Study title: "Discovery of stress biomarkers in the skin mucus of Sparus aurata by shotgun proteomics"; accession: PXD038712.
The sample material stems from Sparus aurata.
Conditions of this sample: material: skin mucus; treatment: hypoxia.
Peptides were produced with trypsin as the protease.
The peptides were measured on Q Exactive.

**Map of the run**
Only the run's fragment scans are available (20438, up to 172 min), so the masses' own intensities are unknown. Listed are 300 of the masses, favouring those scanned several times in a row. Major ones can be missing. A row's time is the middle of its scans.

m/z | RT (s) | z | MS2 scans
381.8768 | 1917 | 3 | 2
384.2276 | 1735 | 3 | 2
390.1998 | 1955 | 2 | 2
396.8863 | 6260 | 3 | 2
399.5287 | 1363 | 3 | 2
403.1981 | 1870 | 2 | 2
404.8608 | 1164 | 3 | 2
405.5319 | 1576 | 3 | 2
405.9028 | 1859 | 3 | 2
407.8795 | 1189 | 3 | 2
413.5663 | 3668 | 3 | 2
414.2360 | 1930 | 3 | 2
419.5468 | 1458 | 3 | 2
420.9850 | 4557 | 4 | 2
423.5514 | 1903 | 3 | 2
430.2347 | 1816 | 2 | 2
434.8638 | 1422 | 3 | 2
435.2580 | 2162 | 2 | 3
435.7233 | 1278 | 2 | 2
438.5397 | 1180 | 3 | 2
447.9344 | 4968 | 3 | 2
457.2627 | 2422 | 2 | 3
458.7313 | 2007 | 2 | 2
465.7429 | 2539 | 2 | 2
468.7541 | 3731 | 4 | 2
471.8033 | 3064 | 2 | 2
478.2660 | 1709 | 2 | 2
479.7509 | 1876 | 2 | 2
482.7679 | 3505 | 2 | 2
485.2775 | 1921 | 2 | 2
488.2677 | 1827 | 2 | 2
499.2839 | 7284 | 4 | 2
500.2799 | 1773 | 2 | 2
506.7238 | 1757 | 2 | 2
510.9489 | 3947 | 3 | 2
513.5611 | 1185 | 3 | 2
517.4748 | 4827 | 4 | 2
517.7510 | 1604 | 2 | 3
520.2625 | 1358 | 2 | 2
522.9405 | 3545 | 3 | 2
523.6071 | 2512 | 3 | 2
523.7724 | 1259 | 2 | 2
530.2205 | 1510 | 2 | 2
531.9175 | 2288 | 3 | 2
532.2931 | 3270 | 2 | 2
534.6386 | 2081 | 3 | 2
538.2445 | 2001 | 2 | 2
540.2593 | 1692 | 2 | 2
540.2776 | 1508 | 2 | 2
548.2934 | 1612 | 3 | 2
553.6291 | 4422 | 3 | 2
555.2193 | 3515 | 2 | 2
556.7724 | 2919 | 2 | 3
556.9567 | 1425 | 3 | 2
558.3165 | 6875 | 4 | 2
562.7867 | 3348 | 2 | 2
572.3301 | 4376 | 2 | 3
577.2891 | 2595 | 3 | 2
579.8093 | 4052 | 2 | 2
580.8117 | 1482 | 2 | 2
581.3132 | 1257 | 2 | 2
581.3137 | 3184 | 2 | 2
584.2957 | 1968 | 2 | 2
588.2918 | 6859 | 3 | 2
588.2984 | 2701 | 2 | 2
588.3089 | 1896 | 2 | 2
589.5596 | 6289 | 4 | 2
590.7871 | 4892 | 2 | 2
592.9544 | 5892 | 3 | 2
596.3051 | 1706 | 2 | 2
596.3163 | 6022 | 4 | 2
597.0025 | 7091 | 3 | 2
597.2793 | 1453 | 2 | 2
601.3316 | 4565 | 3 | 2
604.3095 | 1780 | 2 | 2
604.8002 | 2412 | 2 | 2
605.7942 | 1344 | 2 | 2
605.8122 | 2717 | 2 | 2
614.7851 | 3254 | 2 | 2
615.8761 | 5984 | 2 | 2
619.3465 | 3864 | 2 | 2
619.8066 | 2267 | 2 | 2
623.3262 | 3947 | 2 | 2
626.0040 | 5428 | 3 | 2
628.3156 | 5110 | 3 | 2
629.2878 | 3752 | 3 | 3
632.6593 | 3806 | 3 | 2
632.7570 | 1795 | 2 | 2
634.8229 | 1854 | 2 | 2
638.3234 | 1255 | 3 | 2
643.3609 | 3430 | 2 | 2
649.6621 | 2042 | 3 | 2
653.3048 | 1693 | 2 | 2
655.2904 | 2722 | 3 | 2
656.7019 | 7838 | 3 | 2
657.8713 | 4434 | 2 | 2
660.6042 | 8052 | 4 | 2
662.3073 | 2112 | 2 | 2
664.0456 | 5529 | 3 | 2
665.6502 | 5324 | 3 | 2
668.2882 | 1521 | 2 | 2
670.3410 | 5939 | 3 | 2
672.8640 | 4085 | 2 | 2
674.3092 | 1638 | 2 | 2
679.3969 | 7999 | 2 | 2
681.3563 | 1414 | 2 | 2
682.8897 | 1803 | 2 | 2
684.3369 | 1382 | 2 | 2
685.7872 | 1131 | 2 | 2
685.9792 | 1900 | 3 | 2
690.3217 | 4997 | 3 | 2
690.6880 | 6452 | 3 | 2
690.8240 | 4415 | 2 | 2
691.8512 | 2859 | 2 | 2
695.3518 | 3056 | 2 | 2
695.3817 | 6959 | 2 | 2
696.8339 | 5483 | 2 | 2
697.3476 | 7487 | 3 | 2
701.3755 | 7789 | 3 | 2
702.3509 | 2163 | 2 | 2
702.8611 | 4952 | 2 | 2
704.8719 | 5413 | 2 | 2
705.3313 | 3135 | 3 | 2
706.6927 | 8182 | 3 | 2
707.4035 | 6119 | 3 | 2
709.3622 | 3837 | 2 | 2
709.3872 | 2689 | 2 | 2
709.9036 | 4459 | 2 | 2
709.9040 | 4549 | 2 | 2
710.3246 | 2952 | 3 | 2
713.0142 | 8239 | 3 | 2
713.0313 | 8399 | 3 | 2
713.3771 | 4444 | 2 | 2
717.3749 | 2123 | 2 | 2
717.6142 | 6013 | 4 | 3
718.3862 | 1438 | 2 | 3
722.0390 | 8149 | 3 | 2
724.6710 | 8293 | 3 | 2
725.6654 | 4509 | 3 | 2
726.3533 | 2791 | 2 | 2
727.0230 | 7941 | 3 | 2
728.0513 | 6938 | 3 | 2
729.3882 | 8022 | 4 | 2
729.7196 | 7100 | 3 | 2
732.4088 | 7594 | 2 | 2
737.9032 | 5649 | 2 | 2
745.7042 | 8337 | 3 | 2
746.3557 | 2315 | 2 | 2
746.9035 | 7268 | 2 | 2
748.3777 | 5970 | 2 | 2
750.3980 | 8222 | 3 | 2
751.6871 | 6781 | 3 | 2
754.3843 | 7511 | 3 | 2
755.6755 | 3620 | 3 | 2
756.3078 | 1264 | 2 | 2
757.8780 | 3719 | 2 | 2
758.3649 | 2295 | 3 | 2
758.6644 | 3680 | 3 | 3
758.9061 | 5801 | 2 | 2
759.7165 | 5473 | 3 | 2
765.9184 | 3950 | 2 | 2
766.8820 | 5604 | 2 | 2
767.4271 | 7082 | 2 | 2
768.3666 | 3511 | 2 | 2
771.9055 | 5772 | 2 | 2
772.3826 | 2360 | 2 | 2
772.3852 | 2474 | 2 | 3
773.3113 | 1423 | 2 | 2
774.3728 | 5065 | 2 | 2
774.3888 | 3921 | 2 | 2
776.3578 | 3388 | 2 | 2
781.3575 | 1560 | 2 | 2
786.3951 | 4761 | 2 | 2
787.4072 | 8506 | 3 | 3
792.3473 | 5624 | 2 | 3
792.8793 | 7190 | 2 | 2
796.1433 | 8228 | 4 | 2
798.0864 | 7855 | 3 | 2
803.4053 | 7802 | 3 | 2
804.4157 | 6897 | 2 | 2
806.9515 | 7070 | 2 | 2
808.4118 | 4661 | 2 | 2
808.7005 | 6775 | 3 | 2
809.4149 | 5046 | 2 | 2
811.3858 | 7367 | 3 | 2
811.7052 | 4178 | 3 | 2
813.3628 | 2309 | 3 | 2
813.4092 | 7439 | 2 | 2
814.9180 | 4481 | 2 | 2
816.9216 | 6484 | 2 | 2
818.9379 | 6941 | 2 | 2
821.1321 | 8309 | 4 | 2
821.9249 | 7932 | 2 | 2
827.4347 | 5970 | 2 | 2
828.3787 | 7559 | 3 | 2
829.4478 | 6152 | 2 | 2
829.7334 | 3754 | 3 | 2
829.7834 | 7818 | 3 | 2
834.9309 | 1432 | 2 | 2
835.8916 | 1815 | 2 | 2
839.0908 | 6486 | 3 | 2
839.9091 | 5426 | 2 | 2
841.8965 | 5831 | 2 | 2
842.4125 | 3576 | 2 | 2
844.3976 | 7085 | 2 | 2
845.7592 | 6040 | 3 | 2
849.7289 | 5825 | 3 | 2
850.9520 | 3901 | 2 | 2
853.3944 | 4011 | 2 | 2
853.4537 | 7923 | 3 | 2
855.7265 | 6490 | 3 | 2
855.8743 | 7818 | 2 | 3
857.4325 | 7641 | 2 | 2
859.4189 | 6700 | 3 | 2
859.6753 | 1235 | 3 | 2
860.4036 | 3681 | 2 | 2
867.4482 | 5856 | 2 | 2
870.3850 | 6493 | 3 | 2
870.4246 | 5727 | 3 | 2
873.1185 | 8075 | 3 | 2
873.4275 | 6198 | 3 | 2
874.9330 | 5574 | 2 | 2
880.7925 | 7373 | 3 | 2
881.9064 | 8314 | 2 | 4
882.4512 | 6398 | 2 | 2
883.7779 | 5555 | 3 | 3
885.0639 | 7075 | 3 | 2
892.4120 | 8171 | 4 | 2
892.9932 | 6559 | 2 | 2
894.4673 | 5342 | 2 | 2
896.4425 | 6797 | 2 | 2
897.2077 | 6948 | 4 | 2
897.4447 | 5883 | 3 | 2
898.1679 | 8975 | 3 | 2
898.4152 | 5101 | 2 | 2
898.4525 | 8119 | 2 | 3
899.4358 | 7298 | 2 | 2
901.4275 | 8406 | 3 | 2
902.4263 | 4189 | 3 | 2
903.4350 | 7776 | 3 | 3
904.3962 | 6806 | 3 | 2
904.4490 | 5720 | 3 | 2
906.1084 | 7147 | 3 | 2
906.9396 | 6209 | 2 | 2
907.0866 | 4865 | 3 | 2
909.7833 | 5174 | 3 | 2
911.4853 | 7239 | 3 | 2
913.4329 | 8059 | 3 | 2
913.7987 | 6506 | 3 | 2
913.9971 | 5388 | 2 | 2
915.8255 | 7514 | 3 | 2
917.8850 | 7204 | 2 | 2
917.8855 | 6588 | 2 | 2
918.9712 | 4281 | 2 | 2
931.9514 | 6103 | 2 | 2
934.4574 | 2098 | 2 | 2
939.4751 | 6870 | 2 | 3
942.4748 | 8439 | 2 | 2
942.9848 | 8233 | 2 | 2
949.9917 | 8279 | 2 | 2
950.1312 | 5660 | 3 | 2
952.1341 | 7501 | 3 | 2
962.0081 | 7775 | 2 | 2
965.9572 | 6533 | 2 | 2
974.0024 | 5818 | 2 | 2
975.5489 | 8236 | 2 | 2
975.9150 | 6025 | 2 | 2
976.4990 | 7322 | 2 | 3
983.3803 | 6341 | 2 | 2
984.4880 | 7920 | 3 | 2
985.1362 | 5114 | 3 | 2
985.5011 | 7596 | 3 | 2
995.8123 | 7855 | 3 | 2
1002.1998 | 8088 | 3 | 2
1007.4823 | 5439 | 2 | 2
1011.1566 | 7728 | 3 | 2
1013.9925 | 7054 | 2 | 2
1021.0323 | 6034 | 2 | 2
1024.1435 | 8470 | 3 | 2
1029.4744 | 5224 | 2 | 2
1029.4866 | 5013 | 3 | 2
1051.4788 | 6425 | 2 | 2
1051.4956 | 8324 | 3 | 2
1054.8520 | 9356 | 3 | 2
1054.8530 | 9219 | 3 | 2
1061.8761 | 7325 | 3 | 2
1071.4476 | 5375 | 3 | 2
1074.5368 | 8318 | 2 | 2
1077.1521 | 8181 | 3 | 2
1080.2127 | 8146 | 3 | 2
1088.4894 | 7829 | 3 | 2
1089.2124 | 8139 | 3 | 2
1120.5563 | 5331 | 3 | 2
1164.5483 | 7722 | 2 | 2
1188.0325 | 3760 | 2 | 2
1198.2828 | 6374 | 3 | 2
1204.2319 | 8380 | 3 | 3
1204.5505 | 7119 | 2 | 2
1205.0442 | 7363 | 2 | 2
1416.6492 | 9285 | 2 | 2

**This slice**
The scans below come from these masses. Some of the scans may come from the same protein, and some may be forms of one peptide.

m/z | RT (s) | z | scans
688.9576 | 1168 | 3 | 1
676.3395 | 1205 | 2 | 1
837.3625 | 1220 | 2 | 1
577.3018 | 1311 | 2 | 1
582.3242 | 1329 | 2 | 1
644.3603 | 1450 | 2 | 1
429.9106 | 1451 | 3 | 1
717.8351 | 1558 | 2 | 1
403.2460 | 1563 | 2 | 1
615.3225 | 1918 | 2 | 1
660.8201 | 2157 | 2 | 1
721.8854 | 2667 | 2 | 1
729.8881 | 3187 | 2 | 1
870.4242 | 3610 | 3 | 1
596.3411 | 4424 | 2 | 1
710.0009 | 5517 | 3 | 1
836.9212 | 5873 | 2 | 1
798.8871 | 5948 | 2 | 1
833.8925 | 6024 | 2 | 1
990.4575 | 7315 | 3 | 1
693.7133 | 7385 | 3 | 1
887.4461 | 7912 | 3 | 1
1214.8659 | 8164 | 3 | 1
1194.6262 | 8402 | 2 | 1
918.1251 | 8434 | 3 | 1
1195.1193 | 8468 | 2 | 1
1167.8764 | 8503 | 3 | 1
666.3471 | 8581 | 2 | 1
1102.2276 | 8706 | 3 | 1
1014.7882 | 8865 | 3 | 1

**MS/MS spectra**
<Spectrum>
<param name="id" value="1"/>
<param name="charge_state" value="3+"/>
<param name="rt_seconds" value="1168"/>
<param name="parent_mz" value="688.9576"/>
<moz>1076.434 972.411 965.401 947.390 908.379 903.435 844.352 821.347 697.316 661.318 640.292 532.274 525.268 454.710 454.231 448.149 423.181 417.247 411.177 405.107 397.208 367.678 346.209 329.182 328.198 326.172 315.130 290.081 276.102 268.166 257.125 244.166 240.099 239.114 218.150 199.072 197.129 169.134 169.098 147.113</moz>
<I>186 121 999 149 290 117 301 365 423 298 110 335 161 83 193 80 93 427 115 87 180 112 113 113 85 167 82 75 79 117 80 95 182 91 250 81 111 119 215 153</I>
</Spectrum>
Call: unknown

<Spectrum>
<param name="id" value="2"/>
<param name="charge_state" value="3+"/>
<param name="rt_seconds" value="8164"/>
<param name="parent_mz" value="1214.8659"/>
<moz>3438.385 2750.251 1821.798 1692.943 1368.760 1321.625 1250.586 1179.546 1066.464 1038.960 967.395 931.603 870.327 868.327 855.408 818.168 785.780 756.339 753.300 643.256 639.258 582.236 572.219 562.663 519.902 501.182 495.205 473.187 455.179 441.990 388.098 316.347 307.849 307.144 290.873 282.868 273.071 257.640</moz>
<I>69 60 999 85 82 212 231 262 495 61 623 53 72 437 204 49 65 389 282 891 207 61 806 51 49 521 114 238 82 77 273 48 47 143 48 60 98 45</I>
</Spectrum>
Call: no peptide assigned

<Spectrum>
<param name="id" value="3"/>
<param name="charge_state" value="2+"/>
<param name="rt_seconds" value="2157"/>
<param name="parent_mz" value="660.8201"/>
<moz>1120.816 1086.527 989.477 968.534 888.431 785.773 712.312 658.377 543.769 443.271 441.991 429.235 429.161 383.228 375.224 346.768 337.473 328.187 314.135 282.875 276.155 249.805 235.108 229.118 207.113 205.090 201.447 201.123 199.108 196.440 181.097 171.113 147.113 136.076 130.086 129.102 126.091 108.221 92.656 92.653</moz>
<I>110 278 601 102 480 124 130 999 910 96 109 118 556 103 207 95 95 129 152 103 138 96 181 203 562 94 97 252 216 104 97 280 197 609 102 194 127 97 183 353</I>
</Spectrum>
Call: YAPTDDPSVVEK
Confidence in the match: 99%
Other contenders: none
From: Glutathione peroxidase (K9US36)
Peak identities: 658.377: y6; 543.769: y10++; 136.076: immonium Y; 989.477: y9; 207.113: a2; 429.161: internal-PTDD; 888.431: y8; 171.113: internal-PT-CO; 1086.527: y10; 201.123: internal-VE-CO; 199.108: internal-PT; 375.224: y3; 229.118: internal-VE; 147.113: y1; 129.102: y1-H2O; 235.108: b2; 314.135: internal-PTD; 276.155: y2; 328.187: internal-VVE; 383.228: internal-PSVV; 130.086: y1-NH3; 181.097: internal-PT-H2O

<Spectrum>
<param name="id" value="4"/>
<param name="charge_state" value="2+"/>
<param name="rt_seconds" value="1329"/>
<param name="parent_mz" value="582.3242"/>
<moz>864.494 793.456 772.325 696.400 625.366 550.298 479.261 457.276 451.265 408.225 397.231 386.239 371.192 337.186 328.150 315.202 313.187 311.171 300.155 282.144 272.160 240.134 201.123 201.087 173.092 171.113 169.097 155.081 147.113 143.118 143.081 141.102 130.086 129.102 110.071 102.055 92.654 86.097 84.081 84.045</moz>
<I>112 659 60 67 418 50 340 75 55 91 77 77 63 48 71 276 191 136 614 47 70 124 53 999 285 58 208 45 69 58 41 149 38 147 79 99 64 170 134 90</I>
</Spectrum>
Call: AEVAPAPAAAPAK
Confidence in the match: 99%
Other contenders: none
From: Histone H1 (A0A671TIL1)
Peak identities: 201.087: b2; 793.456: y9; 300.155: b3; 625.366: y7; 479.261: internal-PAPAAA; 173.092: a2; 315.202: y3; 169.097: internal-AP; 313.187: y7++; 141.102: internal-AP-CO; 129.102: y1-H2O; 311.171: internal-APAA; 84.081: immonium K-NH3; 240.134: internal-APA; 864.494: y10; 102.055: immonium E; 408.225: internal-PAPAA; 84.045: immonium E-H2O; 386.239: y4; 397.231: y9++; 457.276: y5; 272.160: a3; 147.113: y1; 696.400: y8; 371.192: b4; 171.113: internal-VA; 143.118: internal-VA-CO; 201.123: y2-NH3; 337.186: internal-APAP; 282.144: b3-H2O; 143.081: internal-AA; 130.086: y1-NH3

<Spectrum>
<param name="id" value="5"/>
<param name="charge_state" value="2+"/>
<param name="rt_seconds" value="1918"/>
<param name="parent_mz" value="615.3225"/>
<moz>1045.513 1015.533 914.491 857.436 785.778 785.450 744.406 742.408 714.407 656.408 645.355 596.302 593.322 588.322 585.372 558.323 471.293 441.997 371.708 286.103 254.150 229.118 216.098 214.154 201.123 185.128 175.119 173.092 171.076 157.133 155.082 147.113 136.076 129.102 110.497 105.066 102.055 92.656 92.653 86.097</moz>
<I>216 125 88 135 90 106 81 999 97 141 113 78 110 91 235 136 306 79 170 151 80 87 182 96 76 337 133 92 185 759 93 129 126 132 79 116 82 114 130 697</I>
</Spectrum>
Call: ALSTDPSSPNLK
Confidence in the match: 99%
Other contenders: none
From: Talin 1 (TLN1, A0A671YKN7)
Peak identities: 742.408: y7; 157.133: a2; 86.097: immonium L/I; 185.128: b2; 471.293: y4; 1045.513: y10; 371.708: y7++; 558.323: y5; 857.436: y8; 129.102: y1-H2O; 147.113: y1; 645.355: y6; 254.150: b3-H2O; 596.302: internal-PSSPNL; 201.123: internal-LS

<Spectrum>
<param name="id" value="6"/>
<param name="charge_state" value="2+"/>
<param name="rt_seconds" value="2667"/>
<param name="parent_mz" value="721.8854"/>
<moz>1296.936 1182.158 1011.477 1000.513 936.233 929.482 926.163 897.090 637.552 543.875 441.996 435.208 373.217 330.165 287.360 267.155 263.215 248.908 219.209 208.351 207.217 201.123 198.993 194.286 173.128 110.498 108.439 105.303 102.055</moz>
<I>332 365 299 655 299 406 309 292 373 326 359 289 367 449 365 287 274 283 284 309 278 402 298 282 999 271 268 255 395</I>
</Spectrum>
Call: TVELANSQNITPR
Confidence in the match: 90%
Other contenders: none
From: Tetratricopeptide repeat protein 38 (TTC38, A0A671YTU2)
Peak identities: 173.128: a2; 1000.513: y9; 330.165: b3; 929.482: y8; 201.123: b2; 102.055: immonium E; 373.217: y3

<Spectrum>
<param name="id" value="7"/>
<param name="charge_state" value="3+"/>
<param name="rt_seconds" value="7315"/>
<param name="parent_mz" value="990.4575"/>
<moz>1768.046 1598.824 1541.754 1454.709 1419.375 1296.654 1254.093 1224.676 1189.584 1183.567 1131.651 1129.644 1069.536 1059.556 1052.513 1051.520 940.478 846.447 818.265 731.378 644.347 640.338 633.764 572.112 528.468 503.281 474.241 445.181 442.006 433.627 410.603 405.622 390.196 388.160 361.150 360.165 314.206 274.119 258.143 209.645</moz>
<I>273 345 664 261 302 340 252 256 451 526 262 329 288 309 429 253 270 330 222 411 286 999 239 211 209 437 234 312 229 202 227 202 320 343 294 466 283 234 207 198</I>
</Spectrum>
Call: GGSGFGGGSGFGGGFELSSALDQSNVHLNEK
Confidence in the match: 90%
Other contenders: none
From: Keratin 15 (krt94, A0A671TYG4) (or a close relative)
Peak identities: 640.338: y5; 1541.754: y14; 1183.567: y10; 503.281: y4; 388.160: b5-H2O; 1296.654: y11; 390.196: y3; 445.181: b6-H2O; 940.478: y8; 1454.709: y13; 1051.520: y20++; 1254.093: y25++; 258.143: y2-H2O

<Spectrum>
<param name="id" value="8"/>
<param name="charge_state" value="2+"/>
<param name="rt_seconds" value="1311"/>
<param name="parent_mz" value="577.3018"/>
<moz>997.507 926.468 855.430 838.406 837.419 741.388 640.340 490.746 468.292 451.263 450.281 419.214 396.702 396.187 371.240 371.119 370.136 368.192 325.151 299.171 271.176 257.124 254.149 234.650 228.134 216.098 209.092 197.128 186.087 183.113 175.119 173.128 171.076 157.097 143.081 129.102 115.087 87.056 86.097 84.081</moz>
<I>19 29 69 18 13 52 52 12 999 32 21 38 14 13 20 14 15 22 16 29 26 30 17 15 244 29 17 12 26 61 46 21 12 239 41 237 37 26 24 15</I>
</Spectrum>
Call: GVAANTGDPPVR
Confidence in the match: 99%
Other contenders: none
From: Talin 1 (TLN1, A0A671YKN7)
Peak identities: 468.292: y4; 228.134: b3; 157.097: b2; 129.102: a2; 855.430: y8; 640.340: y6; 741.388: y7; 175.119: y1; 143.081: internal-AA; 419.214: y8-H2O++; 115.087: internal-AA-CO; 451.263: y4-NH3; 257.124: internal-AAN; 299.171: b4; 216.098: internal-NT; 926.468: y9; 271.176: a4; 186.087: internal-AN; 87.056: immonium N; 450.281: y4-H2O; 371.240: y3; 997.507: y10; 838.406: y8-NH3; 396.187: b5-NH3; 837.419: y8-H2O; 490.746: y10-NH3++; 197.128: internal-PV

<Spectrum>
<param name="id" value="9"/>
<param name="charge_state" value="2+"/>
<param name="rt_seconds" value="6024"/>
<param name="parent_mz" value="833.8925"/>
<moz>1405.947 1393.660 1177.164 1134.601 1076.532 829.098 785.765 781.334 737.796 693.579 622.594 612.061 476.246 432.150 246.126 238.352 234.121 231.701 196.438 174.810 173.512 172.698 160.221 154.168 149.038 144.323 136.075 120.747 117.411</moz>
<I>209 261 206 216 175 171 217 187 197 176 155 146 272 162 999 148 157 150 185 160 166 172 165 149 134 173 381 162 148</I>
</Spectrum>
Call: C[Carbamidomethyl]ITDTMQELVNQSK
Confidence in the match: 60%
Other contenders: none
From: Nuclear pore complex protein Nup155 (NUP155, A0A671YH61), if the peptide is right
Peak identities: 246.126: a2; 476.246: y4; 1393.660: y12; 1076.532: y9

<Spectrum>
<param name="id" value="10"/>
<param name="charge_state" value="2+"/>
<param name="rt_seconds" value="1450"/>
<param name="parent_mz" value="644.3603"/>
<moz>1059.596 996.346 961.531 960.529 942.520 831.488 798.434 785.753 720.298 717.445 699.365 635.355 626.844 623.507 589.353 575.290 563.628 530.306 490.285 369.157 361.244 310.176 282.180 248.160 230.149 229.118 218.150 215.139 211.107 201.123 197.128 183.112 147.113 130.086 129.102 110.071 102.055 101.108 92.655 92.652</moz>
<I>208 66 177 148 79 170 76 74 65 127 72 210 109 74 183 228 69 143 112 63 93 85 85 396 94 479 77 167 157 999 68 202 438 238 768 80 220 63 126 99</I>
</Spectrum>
Call: EVVENKVEITK
Confidence in the match: 99%
Other contenders: none
From: Proteasome subunit beta type-4 (N3, A0A024CHG3)
Peak identities: 201.123: a2; 129.102: y1-H2O; 229.118: b2; 147.113: y1; 248.160: y2; 130.086: y1-NH3; 102.055: a1; 635.355: prec-H2O++; 1059.596: y9; 589.353: y5; 961.531: y8 isotope; 831.488: y7; 215.139: internal-IT; 211.107: b2-H2O; 960.529: y8; 530.306: y9++; 717.445: y6; 490.285: y4; 230.149: y2-H2O; 361.244: y3; 310.176: b3-H2O; 942.520: y8-H2O; 798.434: b7; 699.365: b6; 197.128: internal-IT-H2O; 101.108: immonium K

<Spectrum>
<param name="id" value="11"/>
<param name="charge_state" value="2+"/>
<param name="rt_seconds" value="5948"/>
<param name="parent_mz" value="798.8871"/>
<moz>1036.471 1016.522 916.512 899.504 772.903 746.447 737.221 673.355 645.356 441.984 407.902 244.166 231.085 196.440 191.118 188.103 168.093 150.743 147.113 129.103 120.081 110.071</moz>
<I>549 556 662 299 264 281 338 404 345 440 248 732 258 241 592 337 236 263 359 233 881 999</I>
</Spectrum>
Call: no reliable match

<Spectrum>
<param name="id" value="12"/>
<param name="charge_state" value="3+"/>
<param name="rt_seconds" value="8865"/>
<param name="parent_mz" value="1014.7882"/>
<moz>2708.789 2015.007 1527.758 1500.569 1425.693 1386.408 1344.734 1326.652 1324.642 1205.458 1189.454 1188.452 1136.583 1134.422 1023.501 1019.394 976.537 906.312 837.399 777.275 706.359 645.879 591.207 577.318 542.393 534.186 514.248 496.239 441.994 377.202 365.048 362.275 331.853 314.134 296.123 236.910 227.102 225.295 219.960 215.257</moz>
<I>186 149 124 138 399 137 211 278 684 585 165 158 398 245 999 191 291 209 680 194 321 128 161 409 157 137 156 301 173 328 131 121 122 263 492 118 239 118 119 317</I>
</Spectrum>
Call: TDMGGEEGEIDAPESVTGMLSVMESLTEK
Confidence in the match: 99%
Other contenders: none
From: C-factor-like (LOC115575889, A0A671YWK5)
Peak identities: 1023.501: y9; 1324.642: y12; 837.399: y7; 1205.458: b12; 296.123: internal-PES-H2O; 577.318: y5; 1425.693: y13; 1136.583: y10; 377.202: y3; 706.359: y6; 314.134: internal-PES; 1134.422: b11; 227.102: internal-PE; 906.312: b9; 777.275: b8; 1019.394: b10; 591.207: b6; 514.248: internal-PESVT; 1500.569: b15-H2O

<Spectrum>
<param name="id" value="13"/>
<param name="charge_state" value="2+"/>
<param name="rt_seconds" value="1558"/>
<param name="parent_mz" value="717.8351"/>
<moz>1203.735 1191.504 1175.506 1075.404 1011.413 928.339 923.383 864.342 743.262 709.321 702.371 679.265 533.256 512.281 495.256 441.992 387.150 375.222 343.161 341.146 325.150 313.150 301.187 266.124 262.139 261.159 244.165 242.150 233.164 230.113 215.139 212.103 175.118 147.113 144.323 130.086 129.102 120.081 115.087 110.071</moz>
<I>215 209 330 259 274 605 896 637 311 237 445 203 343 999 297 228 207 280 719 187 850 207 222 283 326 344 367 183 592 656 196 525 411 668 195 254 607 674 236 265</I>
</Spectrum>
Call: LFAC[Carbamidomethyl]C[Carbamidomethyl]RDPNGPK
Confidence in the match: 90%
Other contenders: none
From: C-factor-like (LOC115575889, A0A671YWK5)
Peak identities: 512.281: y5; 923.383: b7; 120.081: immonium F; 147.113: y1; 129.102: y1-H2O; 233.164: a2; 244.165: y2; 261.159: b2; 495.256: y5-NH3; 130.086: y1-NH3; 709.321: prec-NH3++; 301.187: y3; 1191.504: b10

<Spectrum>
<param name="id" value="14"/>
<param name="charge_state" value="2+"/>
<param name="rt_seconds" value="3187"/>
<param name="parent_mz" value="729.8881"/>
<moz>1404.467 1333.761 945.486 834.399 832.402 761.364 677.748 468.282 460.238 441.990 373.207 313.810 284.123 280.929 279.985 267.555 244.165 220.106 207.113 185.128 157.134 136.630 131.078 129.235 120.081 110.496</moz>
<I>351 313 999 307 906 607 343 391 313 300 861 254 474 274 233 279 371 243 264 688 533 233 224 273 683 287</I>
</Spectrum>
Call: LAETVLATEASPEK
Confidence in the match: 90%
Other contenders: none
From: 2',3'-cyclic-nucleotide 3'-phosphodiesterase (cnp, A0A671XM69)
Peak identities: 945.486: y9; 832.402: y8; 373.207: y3; 185.128: b2; 761.364: y7; 157.134: a2; 460.238: y4

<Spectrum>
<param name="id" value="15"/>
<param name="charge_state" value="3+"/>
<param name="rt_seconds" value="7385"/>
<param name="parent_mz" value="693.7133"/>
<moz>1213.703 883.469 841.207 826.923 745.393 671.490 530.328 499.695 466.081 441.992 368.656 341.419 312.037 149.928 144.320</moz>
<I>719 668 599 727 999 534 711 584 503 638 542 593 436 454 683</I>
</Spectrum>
Call: LSILYPATTGRNFDELLR
Confidence in the match: 50%
Other contenders: LSLLYPATTGRNFDEILR [10%]
From: Peroxiredoxin-6 (prdx6, A0A671V7L5), if the peptide is right
Peak identities for the leading candidate: 745.393: y13++; 826.923: y14++; 530.328: y4; 883.469: y15++

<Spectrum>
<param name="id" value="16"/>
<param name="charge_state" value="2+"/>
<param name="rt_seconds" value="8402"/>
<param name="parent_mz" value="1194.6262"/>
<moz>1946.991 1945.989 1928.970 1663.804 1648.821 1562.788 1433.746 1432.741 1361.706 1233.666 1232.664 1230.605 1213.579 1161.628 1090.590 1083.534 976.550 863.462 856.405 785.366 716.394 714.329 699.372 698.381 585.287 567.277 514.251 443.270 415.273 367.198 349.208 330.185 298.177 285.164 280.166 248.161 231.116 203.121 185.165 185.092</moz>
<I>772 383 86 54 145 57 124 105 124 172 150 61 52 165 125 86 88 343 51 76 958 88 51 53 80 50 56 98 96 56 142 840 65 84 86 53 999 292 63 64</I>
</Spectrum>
Call: VMVIPSLSEAEAANLFPNGVTTK
Confidence in the match: 99%
Other contenders: none
From: Peroxiredoxin-6 (prdx6, A0A671V7L5)
Peak identities: 231.116: b2; 716.394: y7; 330.185: b3; 1946.991: y19 isotope; 1945.989: y19; 863.462: y8; 203.121: a2; 1233.666: y12 isotope; 1161.628: y11; 1232.664: y12; 1648.821: y16; 349.208: y3; 1090.590: y10; 1433.746: y14 isotope; 1361.706: y13; 1432.741: y14; 443.270: b4; 415.273: a4; 976.550: y9; 280.166: internal-IPS-H2O; 1928.970: y19-NH3; 585.287: internal-PSLSEA; 298.177: internal-IPS; 185.092: internal-PS; 514.251: internal-PSLSE; 248.161: y2; 698.381: y7-H2O; 699.372: y7-NH3

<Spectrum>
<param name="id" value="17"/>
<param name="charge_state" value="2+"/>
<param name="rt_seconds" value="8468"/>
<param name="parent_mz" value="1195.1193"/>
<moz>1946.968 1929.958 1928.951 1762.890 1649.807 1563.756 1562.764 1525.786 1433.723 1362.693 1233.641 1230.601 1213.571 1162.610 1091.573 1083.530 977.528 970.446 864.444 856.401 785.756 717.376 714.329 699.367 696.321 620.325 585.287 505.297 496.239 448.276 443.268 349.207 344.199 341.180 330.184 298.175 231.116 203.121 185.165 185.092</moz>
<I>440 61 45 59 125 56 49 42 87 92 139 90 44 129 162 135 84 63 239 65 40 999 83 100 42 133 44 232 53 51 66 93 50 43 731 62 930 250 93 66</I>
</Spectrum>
Compared with scan 16, this peptide measures about 0.99 Da heavier. The peaks in common include that scan's b2, b3, b4 and y3. Shifted by that mass: that scan's y7 to 717.376, y8 to 864.444, y9 to 977.528, y10 to 1091.573, y11 to 1162.610.
Call: VMVIPSLSEAEAANLFPN[Deamidated]GVTTK
Confidence in the match: 99%
Other contenders: none
From: Peroxiredoxin-6 (prdx6, A0A671V7L5)
Peak identities: 717.376: y7; 231.116: b2; 330.184: b3; 1946.968: y19; 203.121: a2; 864.444: y8; 505.297: y5; 1091.573: y10; 1233.641: y12; 620.325: y6; 1162.610: y11; 1649.807: y16; 699.367: y7-H2O; 349.207: y3; 1362.693: y13; 1433.723: y14; 977.528: y9; 185.092: internal-PS; 443.268: b4; 298.175: internal-IPS; 1929.958: y19-H2O isotope; 1762.890: y17; 1563.756: y15 isotope; 448.276: y4; 344.199: internal-MVI; 1562.764: y15; 1928.951: y19-H2O; 585.287: internal-PSLSEA; 1525.786: b15

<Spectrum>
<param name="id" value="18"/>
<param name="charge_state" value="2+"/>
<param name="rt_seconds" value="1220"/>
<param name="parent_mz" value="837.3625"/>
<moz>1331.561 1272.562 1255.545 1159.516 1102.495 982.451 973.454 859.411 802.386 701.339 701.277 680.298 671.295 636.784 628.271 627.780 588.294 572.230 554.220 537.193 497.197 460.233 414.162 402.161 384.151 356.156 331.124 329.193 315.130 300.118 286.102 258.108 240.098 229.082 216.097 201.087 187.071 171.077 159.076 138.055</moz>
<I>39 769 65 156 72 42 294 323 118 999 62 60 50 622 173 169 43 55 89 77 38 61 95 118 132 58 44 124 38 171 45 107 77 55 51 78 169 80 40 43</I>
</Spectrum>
Call: GEAGSP[Oxidation]GENGTP[Oxidation]GAMGPR
Confidence in the match: 90%
Other contenders: none
From: Collagen, type I, alpha 1a (col1a1a, A0A671YMN4)
Peak identities: 701.339: y7; 1272.562: y13; 636.784: y13++; 859.411: y9; 973.454: y10; 628.271: y13-NH3++; 300.118: internal-P[Oxidation]GE; 627.780: y13-H2O++; 187.071: b2; 1159.516: y12; 384.151: b5-H2O; 329.193: y3; 402.161: b5; 802.386: y8; 258.108: b3; 414.162: internal-P[Oxidation]GEN; 554.220: b7-H2O; 171.077: internal-P[Oxidation]G; 201.087: internal-EA; 240.098: b3-H2O; 1102.495: y11; 1255.545: y13-NH3; 701.277: b8; 460.233: y4; 680.298: y14++; 572.230: b7; 216.097: internal-AGS; 671.295: y14-H2O++; 588.294: y6; 159.076: a2; 315.130: b4; 497.197: b6-H2O

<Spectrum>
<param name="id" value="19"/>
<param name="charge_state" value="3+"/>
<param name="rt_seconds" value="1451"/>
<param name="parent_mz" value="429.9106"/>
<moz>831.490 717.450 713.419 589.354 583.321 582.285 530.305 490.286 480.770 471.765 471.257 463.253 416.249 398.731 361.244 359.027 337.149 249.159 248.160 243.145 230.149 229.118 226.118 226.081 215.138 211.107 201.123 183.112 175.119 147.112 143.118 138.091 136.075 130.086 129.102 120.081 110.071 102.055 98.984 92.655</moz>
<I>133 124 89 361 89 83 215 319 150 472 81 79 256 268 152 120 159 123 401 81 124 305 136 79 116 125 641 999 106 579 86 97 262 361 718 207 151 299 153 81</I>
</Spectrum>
The same neutral mass as scan 10, at another charge and at about the same time. The peaks in common include scan 10's y1, y2, y3, y4, y5, y6, y7 and y9++.
Call: EVVENKVEITK
Confidence in the match: 99%
Other contenders: none
From: Proteasome subunit beta type-4 (N3, A0A024CHG3)
Peak identities: 129.102: y1-H2O; 201.123: a2; 147.112: y1; 471.765: y8-H2O++; 248.160: y2; 130.086: y1-NH3; 589.354: y5; 490.286: y4; 229.118: b2; 102.055: a1; 416.249: y7++; 530.305: y9++; 361.244: y3; 480.770: y8++; 831.490: y7; 211.107: b2-H2O; 230.149: y2-H2O; 717.450: y6; 215.138: internal-IT; 471.257: internal-VENK; 243.145: internal-NK

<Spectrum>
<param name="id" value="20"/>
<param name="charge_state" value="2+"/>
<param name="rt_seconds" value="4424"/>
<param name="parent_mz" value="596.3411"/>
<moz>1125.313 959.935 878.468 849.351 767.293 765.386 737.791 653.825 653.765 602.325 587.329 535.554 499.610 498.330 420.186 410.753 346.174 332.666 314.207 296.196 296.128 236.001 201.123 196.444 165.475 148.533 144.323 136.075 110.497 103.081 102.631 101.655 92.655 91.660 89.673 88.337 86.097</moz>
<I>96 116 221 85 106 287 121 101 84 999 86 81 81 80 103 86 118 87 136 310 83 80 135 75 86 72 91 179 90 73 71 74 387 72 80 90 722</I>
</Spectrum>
Call: LSILYPATTGR
Confidence in the match: 75%
Other contenders: LSLLYPATTGR [15%]
From: Peroxiredoxin-6 (prdx6, A0A671V7L5)
Peak identities for the leading candidate: 602.325: y6; 86.097: immonium L/I; 296.196: b3-H2O; 765.386: y7; 878.468: y8; 136.075: immonium Y; 314.207: b3; 201.123: b2; 587.329: prec-H2O++

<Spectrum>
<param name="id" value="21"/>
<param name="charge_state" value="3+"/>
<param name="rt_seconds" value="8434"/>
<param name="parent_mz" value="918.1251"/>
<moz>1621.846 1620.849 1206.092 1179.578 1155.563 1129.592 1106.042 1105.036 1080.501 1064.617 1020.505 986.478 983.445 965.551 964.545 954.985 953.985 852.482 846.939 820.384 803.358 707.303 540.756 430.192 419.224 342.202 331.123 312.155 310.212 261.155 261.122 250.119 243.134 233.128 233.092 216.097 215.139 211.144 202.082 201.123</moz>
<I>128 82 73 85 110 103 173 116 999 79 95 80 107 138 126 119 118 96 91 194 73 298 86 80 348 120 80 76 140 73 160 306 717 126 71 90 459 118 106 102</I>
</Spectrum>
Call: LEVTTGNMTNAGTFDHVFATLIGTGGK
Confidence in the match: 90%
Other contenders: none
From: Si:dkey-17e16.9 (LOC115573718, A0A671WXM6)
Peak identities: 243.134: b2; 215.139: a2; 419.224: y5; 965.551: y10 isotope; 1621.846: y16 isotope; 964.545: y10; 342.202: b3; 953.985: y19++; 1105.036: y22++; 1155.563: y23++; 216.097: internal-GTG; 1620.849: y16; 1206.092: y24++; 261.155: y3

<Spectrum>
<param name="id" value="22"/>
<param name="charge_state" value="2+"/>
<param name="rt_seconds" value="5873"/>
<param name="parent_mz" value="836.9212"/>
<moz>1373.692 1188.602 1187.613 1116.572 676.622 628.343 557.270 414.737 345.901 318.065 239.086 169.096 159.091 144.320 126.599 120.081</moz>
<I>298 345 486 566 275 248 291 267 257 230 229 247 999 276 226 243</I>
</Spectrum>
Call: GELWAGQMETNPVLK
Confidence in the match: 60%
Other contenders: none
From: Serrate, RNA effector molecule (SRRT, A0A671VFC3), if the peptide is right
Peak identities: 159.091: immonium W; 1116.572: y10; 1187.613: y11; 1373.692: y12; 557.270: b5

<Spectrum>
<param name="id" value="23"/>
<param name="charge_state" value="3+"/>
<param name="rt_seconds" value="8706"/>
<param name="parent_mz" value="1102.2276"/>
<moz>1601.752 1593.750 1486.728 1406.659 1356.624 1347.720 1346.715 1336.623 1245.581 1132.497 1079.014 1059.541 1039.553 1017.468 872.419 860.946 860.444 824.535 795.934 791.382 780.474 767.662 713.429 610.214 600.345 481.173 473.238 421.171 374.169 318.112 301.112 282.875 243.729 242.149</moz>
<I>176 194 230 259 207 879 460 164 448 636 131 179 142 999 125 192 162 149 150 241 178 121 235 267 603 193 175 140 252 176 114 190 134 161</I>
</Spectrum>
Call: LLRPGASYFNLNPFEVLQIDPEATDDELK
Confidence in the match: 90%
Other contenders: none
From: DnaJ homolog subfamily C member 8 (DNAJC8, A0A671U310)
Peak identities: 1017.468: y9; 1132.497: y10; 1346.715: b12; 1245.581: y11; 374.169: internal-PFE; 791.382: y7; 1486.728: y13; 1356.624: y12-NH3; 860.946: b15++ isotope; 473.238: internal-PFEV; 860.444: b15++; 795.934: b14++

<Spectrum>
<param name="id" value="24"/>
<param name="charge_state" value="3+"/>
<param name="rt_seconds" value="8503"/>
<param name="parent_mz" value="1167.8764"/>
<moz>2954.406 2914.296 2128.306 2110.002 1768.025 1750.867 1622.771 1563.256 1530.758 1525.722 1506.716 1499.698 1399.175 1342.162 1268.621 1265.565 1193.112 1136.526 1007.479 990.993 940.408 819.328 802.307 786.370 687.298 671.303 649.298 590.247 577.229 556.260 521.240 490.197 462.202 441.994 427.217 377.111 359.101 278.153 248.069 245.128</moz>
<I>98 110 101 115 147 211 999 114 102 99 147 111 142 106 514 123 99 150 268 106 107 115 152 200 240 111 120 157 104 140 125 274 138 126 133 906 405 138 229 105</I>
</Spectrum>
Call: C[Carbamidomethyl]SELSQNFPVTEEMVKPFLEEGTSLQNEMK
Confidence in the match: 99%
Other contenders: none
From: Si:dkey-17e16.9 (LOC115573718, A0A671WXM6)
Peak identities: 1622.771: y14; 377.111: b3; 1268.621: y22++; 359.101: b3-H2O; 490.197: b4; 1007.479: y9; 687.298: internal-PVTEEM; 248.069: b2; 1750.867: y15; 802.307: b7-NH3; 1136.526: y10; 1506.716: y26++; 1399.175: y24++; 556.260: internal-PVTEE; 462.202: a4; 278.153: y2; 427.217: internal-PVTE; 521.240: y4; 1265.565: y11; 649.298: y5; 819.328: b7; 2110.002: y18; 1563.256: y27++; 1342.162: y23++; 990.993: y17++; 245.128: internal-FP; 577.229: b5; 1525.722: y13

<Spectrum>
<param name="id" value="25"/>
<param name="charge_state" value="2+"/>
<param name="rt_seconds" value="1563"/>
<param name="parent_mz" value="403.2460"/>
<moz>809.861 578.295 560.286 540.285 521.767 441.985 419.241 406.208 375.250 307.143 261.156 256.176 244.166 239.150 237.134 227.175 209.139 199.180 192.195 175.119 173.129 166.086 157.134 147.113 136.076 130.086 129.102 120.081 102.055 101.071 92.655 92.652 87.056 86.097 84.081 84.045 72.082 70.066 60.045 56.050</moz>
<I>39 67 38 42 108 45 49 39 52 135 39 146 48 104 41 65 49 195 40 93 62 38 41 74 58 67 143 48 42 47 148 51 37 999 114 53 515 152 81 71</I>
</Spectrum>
Call: unknown

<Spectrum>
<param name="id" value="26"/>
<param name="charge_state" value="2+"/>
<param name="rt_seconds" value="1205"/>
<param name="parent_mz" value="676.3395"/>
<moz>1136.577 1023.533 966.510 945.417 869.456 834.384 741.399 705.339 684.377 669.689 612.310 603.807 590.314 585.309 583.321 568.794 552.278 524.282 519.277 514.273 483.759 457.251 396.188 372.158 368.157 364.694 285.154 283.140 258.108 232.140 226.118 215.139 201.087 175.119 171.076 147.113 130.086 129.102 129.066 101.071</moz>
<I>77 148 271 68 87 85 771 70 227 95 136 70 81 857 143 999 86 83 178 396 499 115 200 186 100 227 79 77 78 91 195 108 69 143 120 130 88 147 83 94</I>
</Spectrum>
Call: AGSP[Oxidation]GPQGVAGPQGR
Confidence in the match: 90%
Other contenders: none
From: Mucin-17-like (LOC115586445, A0A671VC17)
Peak identities: 568.794: y12++; 585.309: y6; 741.399: y8; 483.759: y10++; 514.273: y5; 966.510: y10; 684.377: y7; 396.188: internal-P[Oxidation]GPQ; 226.118: internal-PQ; 1023.533: y11; 175.119: y1; 612.310: y13++; 171.076: internal-P[Oxidation]G; 457.251: y4; 368.157: b5-H2O; 101.071: a2; 232.140: y2; 869.456: y9; 552.278: internal-P[Oxidation]GPQGV; 129.066: b2; 285.154: internal-QGV; 258.108: internal-GSP[Oxidation]; 1136.577: y12; 283.140: internal-GPQ; 201.087: internal-SP[Oxidation]

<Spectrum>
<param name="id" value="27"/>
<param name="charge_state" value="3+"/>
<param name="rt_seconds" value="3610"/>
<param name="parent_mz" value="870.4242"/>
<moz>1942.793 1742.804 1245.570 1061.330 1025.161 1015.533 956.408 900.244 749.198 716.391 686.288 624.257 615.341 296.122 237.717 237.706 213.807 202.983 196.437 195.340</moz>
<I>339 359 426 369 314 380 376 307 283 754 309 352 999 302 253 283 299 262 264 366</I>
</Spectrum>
Call: EVEEHPISSVSSPSEGEITPNSGLK
Confidence in the match: 60%
Other contenders: none
From: Protein phosphatase 4, regulatory subunit 2a (LOC115585142, A0A671U4F3), if the peptide is right
Peak identities: 615.341: y6; 716.391: y7; 1015.533: y10; 624.257: b5

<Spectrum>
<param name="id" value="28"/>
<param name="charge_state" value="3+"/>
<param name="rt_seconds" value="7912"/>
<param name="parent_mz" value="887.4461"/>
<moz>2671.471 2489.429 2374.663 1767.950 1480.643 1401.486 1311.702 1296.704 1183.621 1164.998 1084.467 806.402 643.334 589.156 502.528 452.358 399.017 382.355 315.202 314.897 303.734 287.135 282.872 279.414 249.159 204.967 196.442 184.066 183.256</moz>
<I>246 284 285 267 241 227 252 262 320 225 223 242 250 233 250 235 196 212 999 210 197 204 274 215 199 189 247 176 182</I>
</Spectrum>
Call: YISPFHDIPLIAETEQYNDVPAK
Confidence in the match: 60%
Other contenders: none
From: inorganic diphosphatase (PPA2, A0A671X0U5), if the peptide is right
Peak identities: 315.202: y3; 1183.621: b10; 1296.704: b11; 643.334: y6; 806.402: y7; 249.159: a2

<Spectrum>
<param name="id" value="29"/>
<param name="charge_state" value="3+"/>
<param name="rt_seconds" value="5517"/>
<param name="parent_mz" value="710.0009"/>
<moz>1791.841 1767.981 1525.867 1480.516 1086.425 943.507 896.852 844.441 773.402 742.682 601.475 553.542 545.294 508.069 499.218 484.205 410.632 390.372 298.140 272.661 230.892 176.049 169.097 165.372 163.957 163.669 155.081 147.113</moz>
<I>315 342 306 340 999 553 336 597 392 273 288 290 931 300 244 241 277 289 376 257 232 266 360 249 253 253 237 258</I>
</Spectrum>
Call: PANSEELDDDVVADLPAETK
Confidence in the match: 90%
Other contenders: none
From: Calpain-1 catalytic subunit (CAPN1, A0A671V5F1)
Peak identities: 1086.425: b10; 545.294: y5; 844.441: y8; 943.507: y9; 773.402: y7; 298.140: internal-PAE; 169.097: b2; 147.113: y1; 499.218: b5

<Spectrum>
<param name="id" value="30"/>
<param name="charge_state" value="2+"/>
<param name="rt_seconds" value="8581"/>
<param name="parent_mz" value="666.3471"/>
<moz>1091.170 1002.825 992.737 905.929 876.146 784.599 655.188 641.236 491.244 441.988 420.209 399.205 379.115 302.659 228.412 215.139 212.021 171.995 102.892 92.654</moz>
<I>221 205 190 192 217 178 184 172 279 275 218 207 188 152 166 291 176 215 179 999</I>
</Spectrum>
Call: unassigned

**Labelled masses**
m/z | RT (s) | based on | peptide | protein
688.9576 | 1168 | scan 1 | unassigned | -
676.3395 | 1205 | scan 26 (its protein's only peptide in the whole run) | AGSP[Oxidation]GPQGVAGPQGR | Mucin-17-like (A0A671VC17) (rests on one peptide)
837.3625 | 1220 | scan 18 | GEAGSP[Oxidation]GENGTP[Oxidation]GAMGPR | col1a1a
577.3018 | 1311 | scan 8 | GVAANTGDPPVR | TLN1
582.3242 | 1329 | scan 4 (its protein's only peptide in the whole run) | AEVAPAPAAAPAK | Histone H1 (A0A671TIL1) (rests on one peptide)
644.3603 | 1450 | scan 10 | EVVENKVEITK | Proteasome subunit beta type-4 (A0A024CHG3)
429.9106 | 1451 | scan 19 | EVVENKVEITK | Proteasome subunit beta type-4 (A0A024CHG3)
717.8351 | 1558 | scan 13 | LFAC[Carbamidomethyl]C[Carbamidomethyl]RDPNGPK | C-factor-like (A0A671YWK5)
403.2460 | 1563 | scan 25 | unassigned | -
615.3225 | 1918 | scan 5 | ALSTDPSSPNLK | TLN1
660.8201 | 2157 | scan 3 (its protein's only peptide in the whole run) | YAPTDDPSVVEK | Glutathione peroxidase (K9US36) (rests on one peptide)
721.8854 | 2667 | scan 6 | TVELANSQNITPR | TTC38
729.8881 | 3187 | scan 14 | LAETVLATEASPEK | cnp
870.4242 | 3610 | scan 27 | EVEEHPISSVSSPSEGEITPNSGLK (uncertain) | Protein phosphatase 4, regulatory subunit 2a (A0A671U4F3), if the peptide is right
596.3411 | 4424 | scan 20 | LSILYPATTGR (I or L uncertain) | prdx6
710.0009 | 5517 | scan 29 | PANSEELDDDVVADLPAETK | CAPN1
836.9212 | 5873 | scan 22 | GELWAGQMETNPVLK (uncertain) | SRRT, if the peptide is right
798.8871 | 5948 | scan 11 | unassigned | -
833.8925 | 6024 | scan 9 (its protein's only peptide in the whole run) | C[Carbamidomethyl]ITDTMQELVNQSK (uncertain) | NUP155, if the peptide is right (rests on one peptide)
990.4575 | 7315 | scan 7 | GGSGFGGGSGFGGGFELSSALDQSNVHLNEK | krt94 (or a close relative)
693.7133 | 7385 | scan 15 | LSILYPATTGRNFDELLR (uncertain) | prdx6, if the peptide is right
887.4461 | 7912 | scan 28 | YISPFHDIPLIAETEQYNDVPAK (uncertain) | PPA2, if the peptide is right
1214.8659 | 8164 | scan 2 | unassigned | -
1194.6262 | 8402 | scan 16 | VMVIPSLSEAEAANLFPNGVTTK | prdx6
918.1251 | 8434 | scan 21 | LEVTTGNMTNAGTFDHVFATLIGTGGK | Si:dkey-17e16.9 (A0A671WXM6)
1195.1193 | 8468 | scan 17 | VMVIPSLSEAEAANLFPN[Deamidated]GVTTK | prdx6
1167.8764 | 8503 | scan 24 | C[Carbamidomethyl]SELSQNFPVTEEMVKPFLEEGTSLQNEMK | Si:dkey-17e16.9 (A0A671WXM6)
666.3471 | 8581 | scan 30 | unassigned | -
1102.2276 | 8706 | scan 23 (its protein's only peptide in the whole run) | LLRPGASYFNLNPFEVLQIDPEATDDELK | DNAJC8 (rests on one peptide)
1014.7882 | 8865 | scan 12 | TDMGGEEGEIDAPESVTGMLSVMESLTEK | C-factor-like (A0A671YWK5)

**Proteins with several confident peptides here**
- Scans 5 and 8: 2 peptides of Talin 1 (TLN1, A0A671YKN7). These scans cover residues 1136-1147 and 1320-1331 of its 2514 residues.
- Scans 12 and 13: 2 peptides of C-factor-like (LOC115575889, A0A671YWK5). These scans cover residues 35-46 and 204-232 of its 247 residues.
- Scans 16, 17 and 20: 2 peptides of Peroxiredoxin-6 (prdx6, A0A671V7L5). These scans cover residues 143-153 and 185-207 of its 229 residues. Scan 15 may belong here too.
- Scans 21 and 24: 2 peptides of Si:dkey-17e16.9 (LOC115573718, A0A671WXM6). These scans cover residues 6-32 and 223-252 of its 633 residues.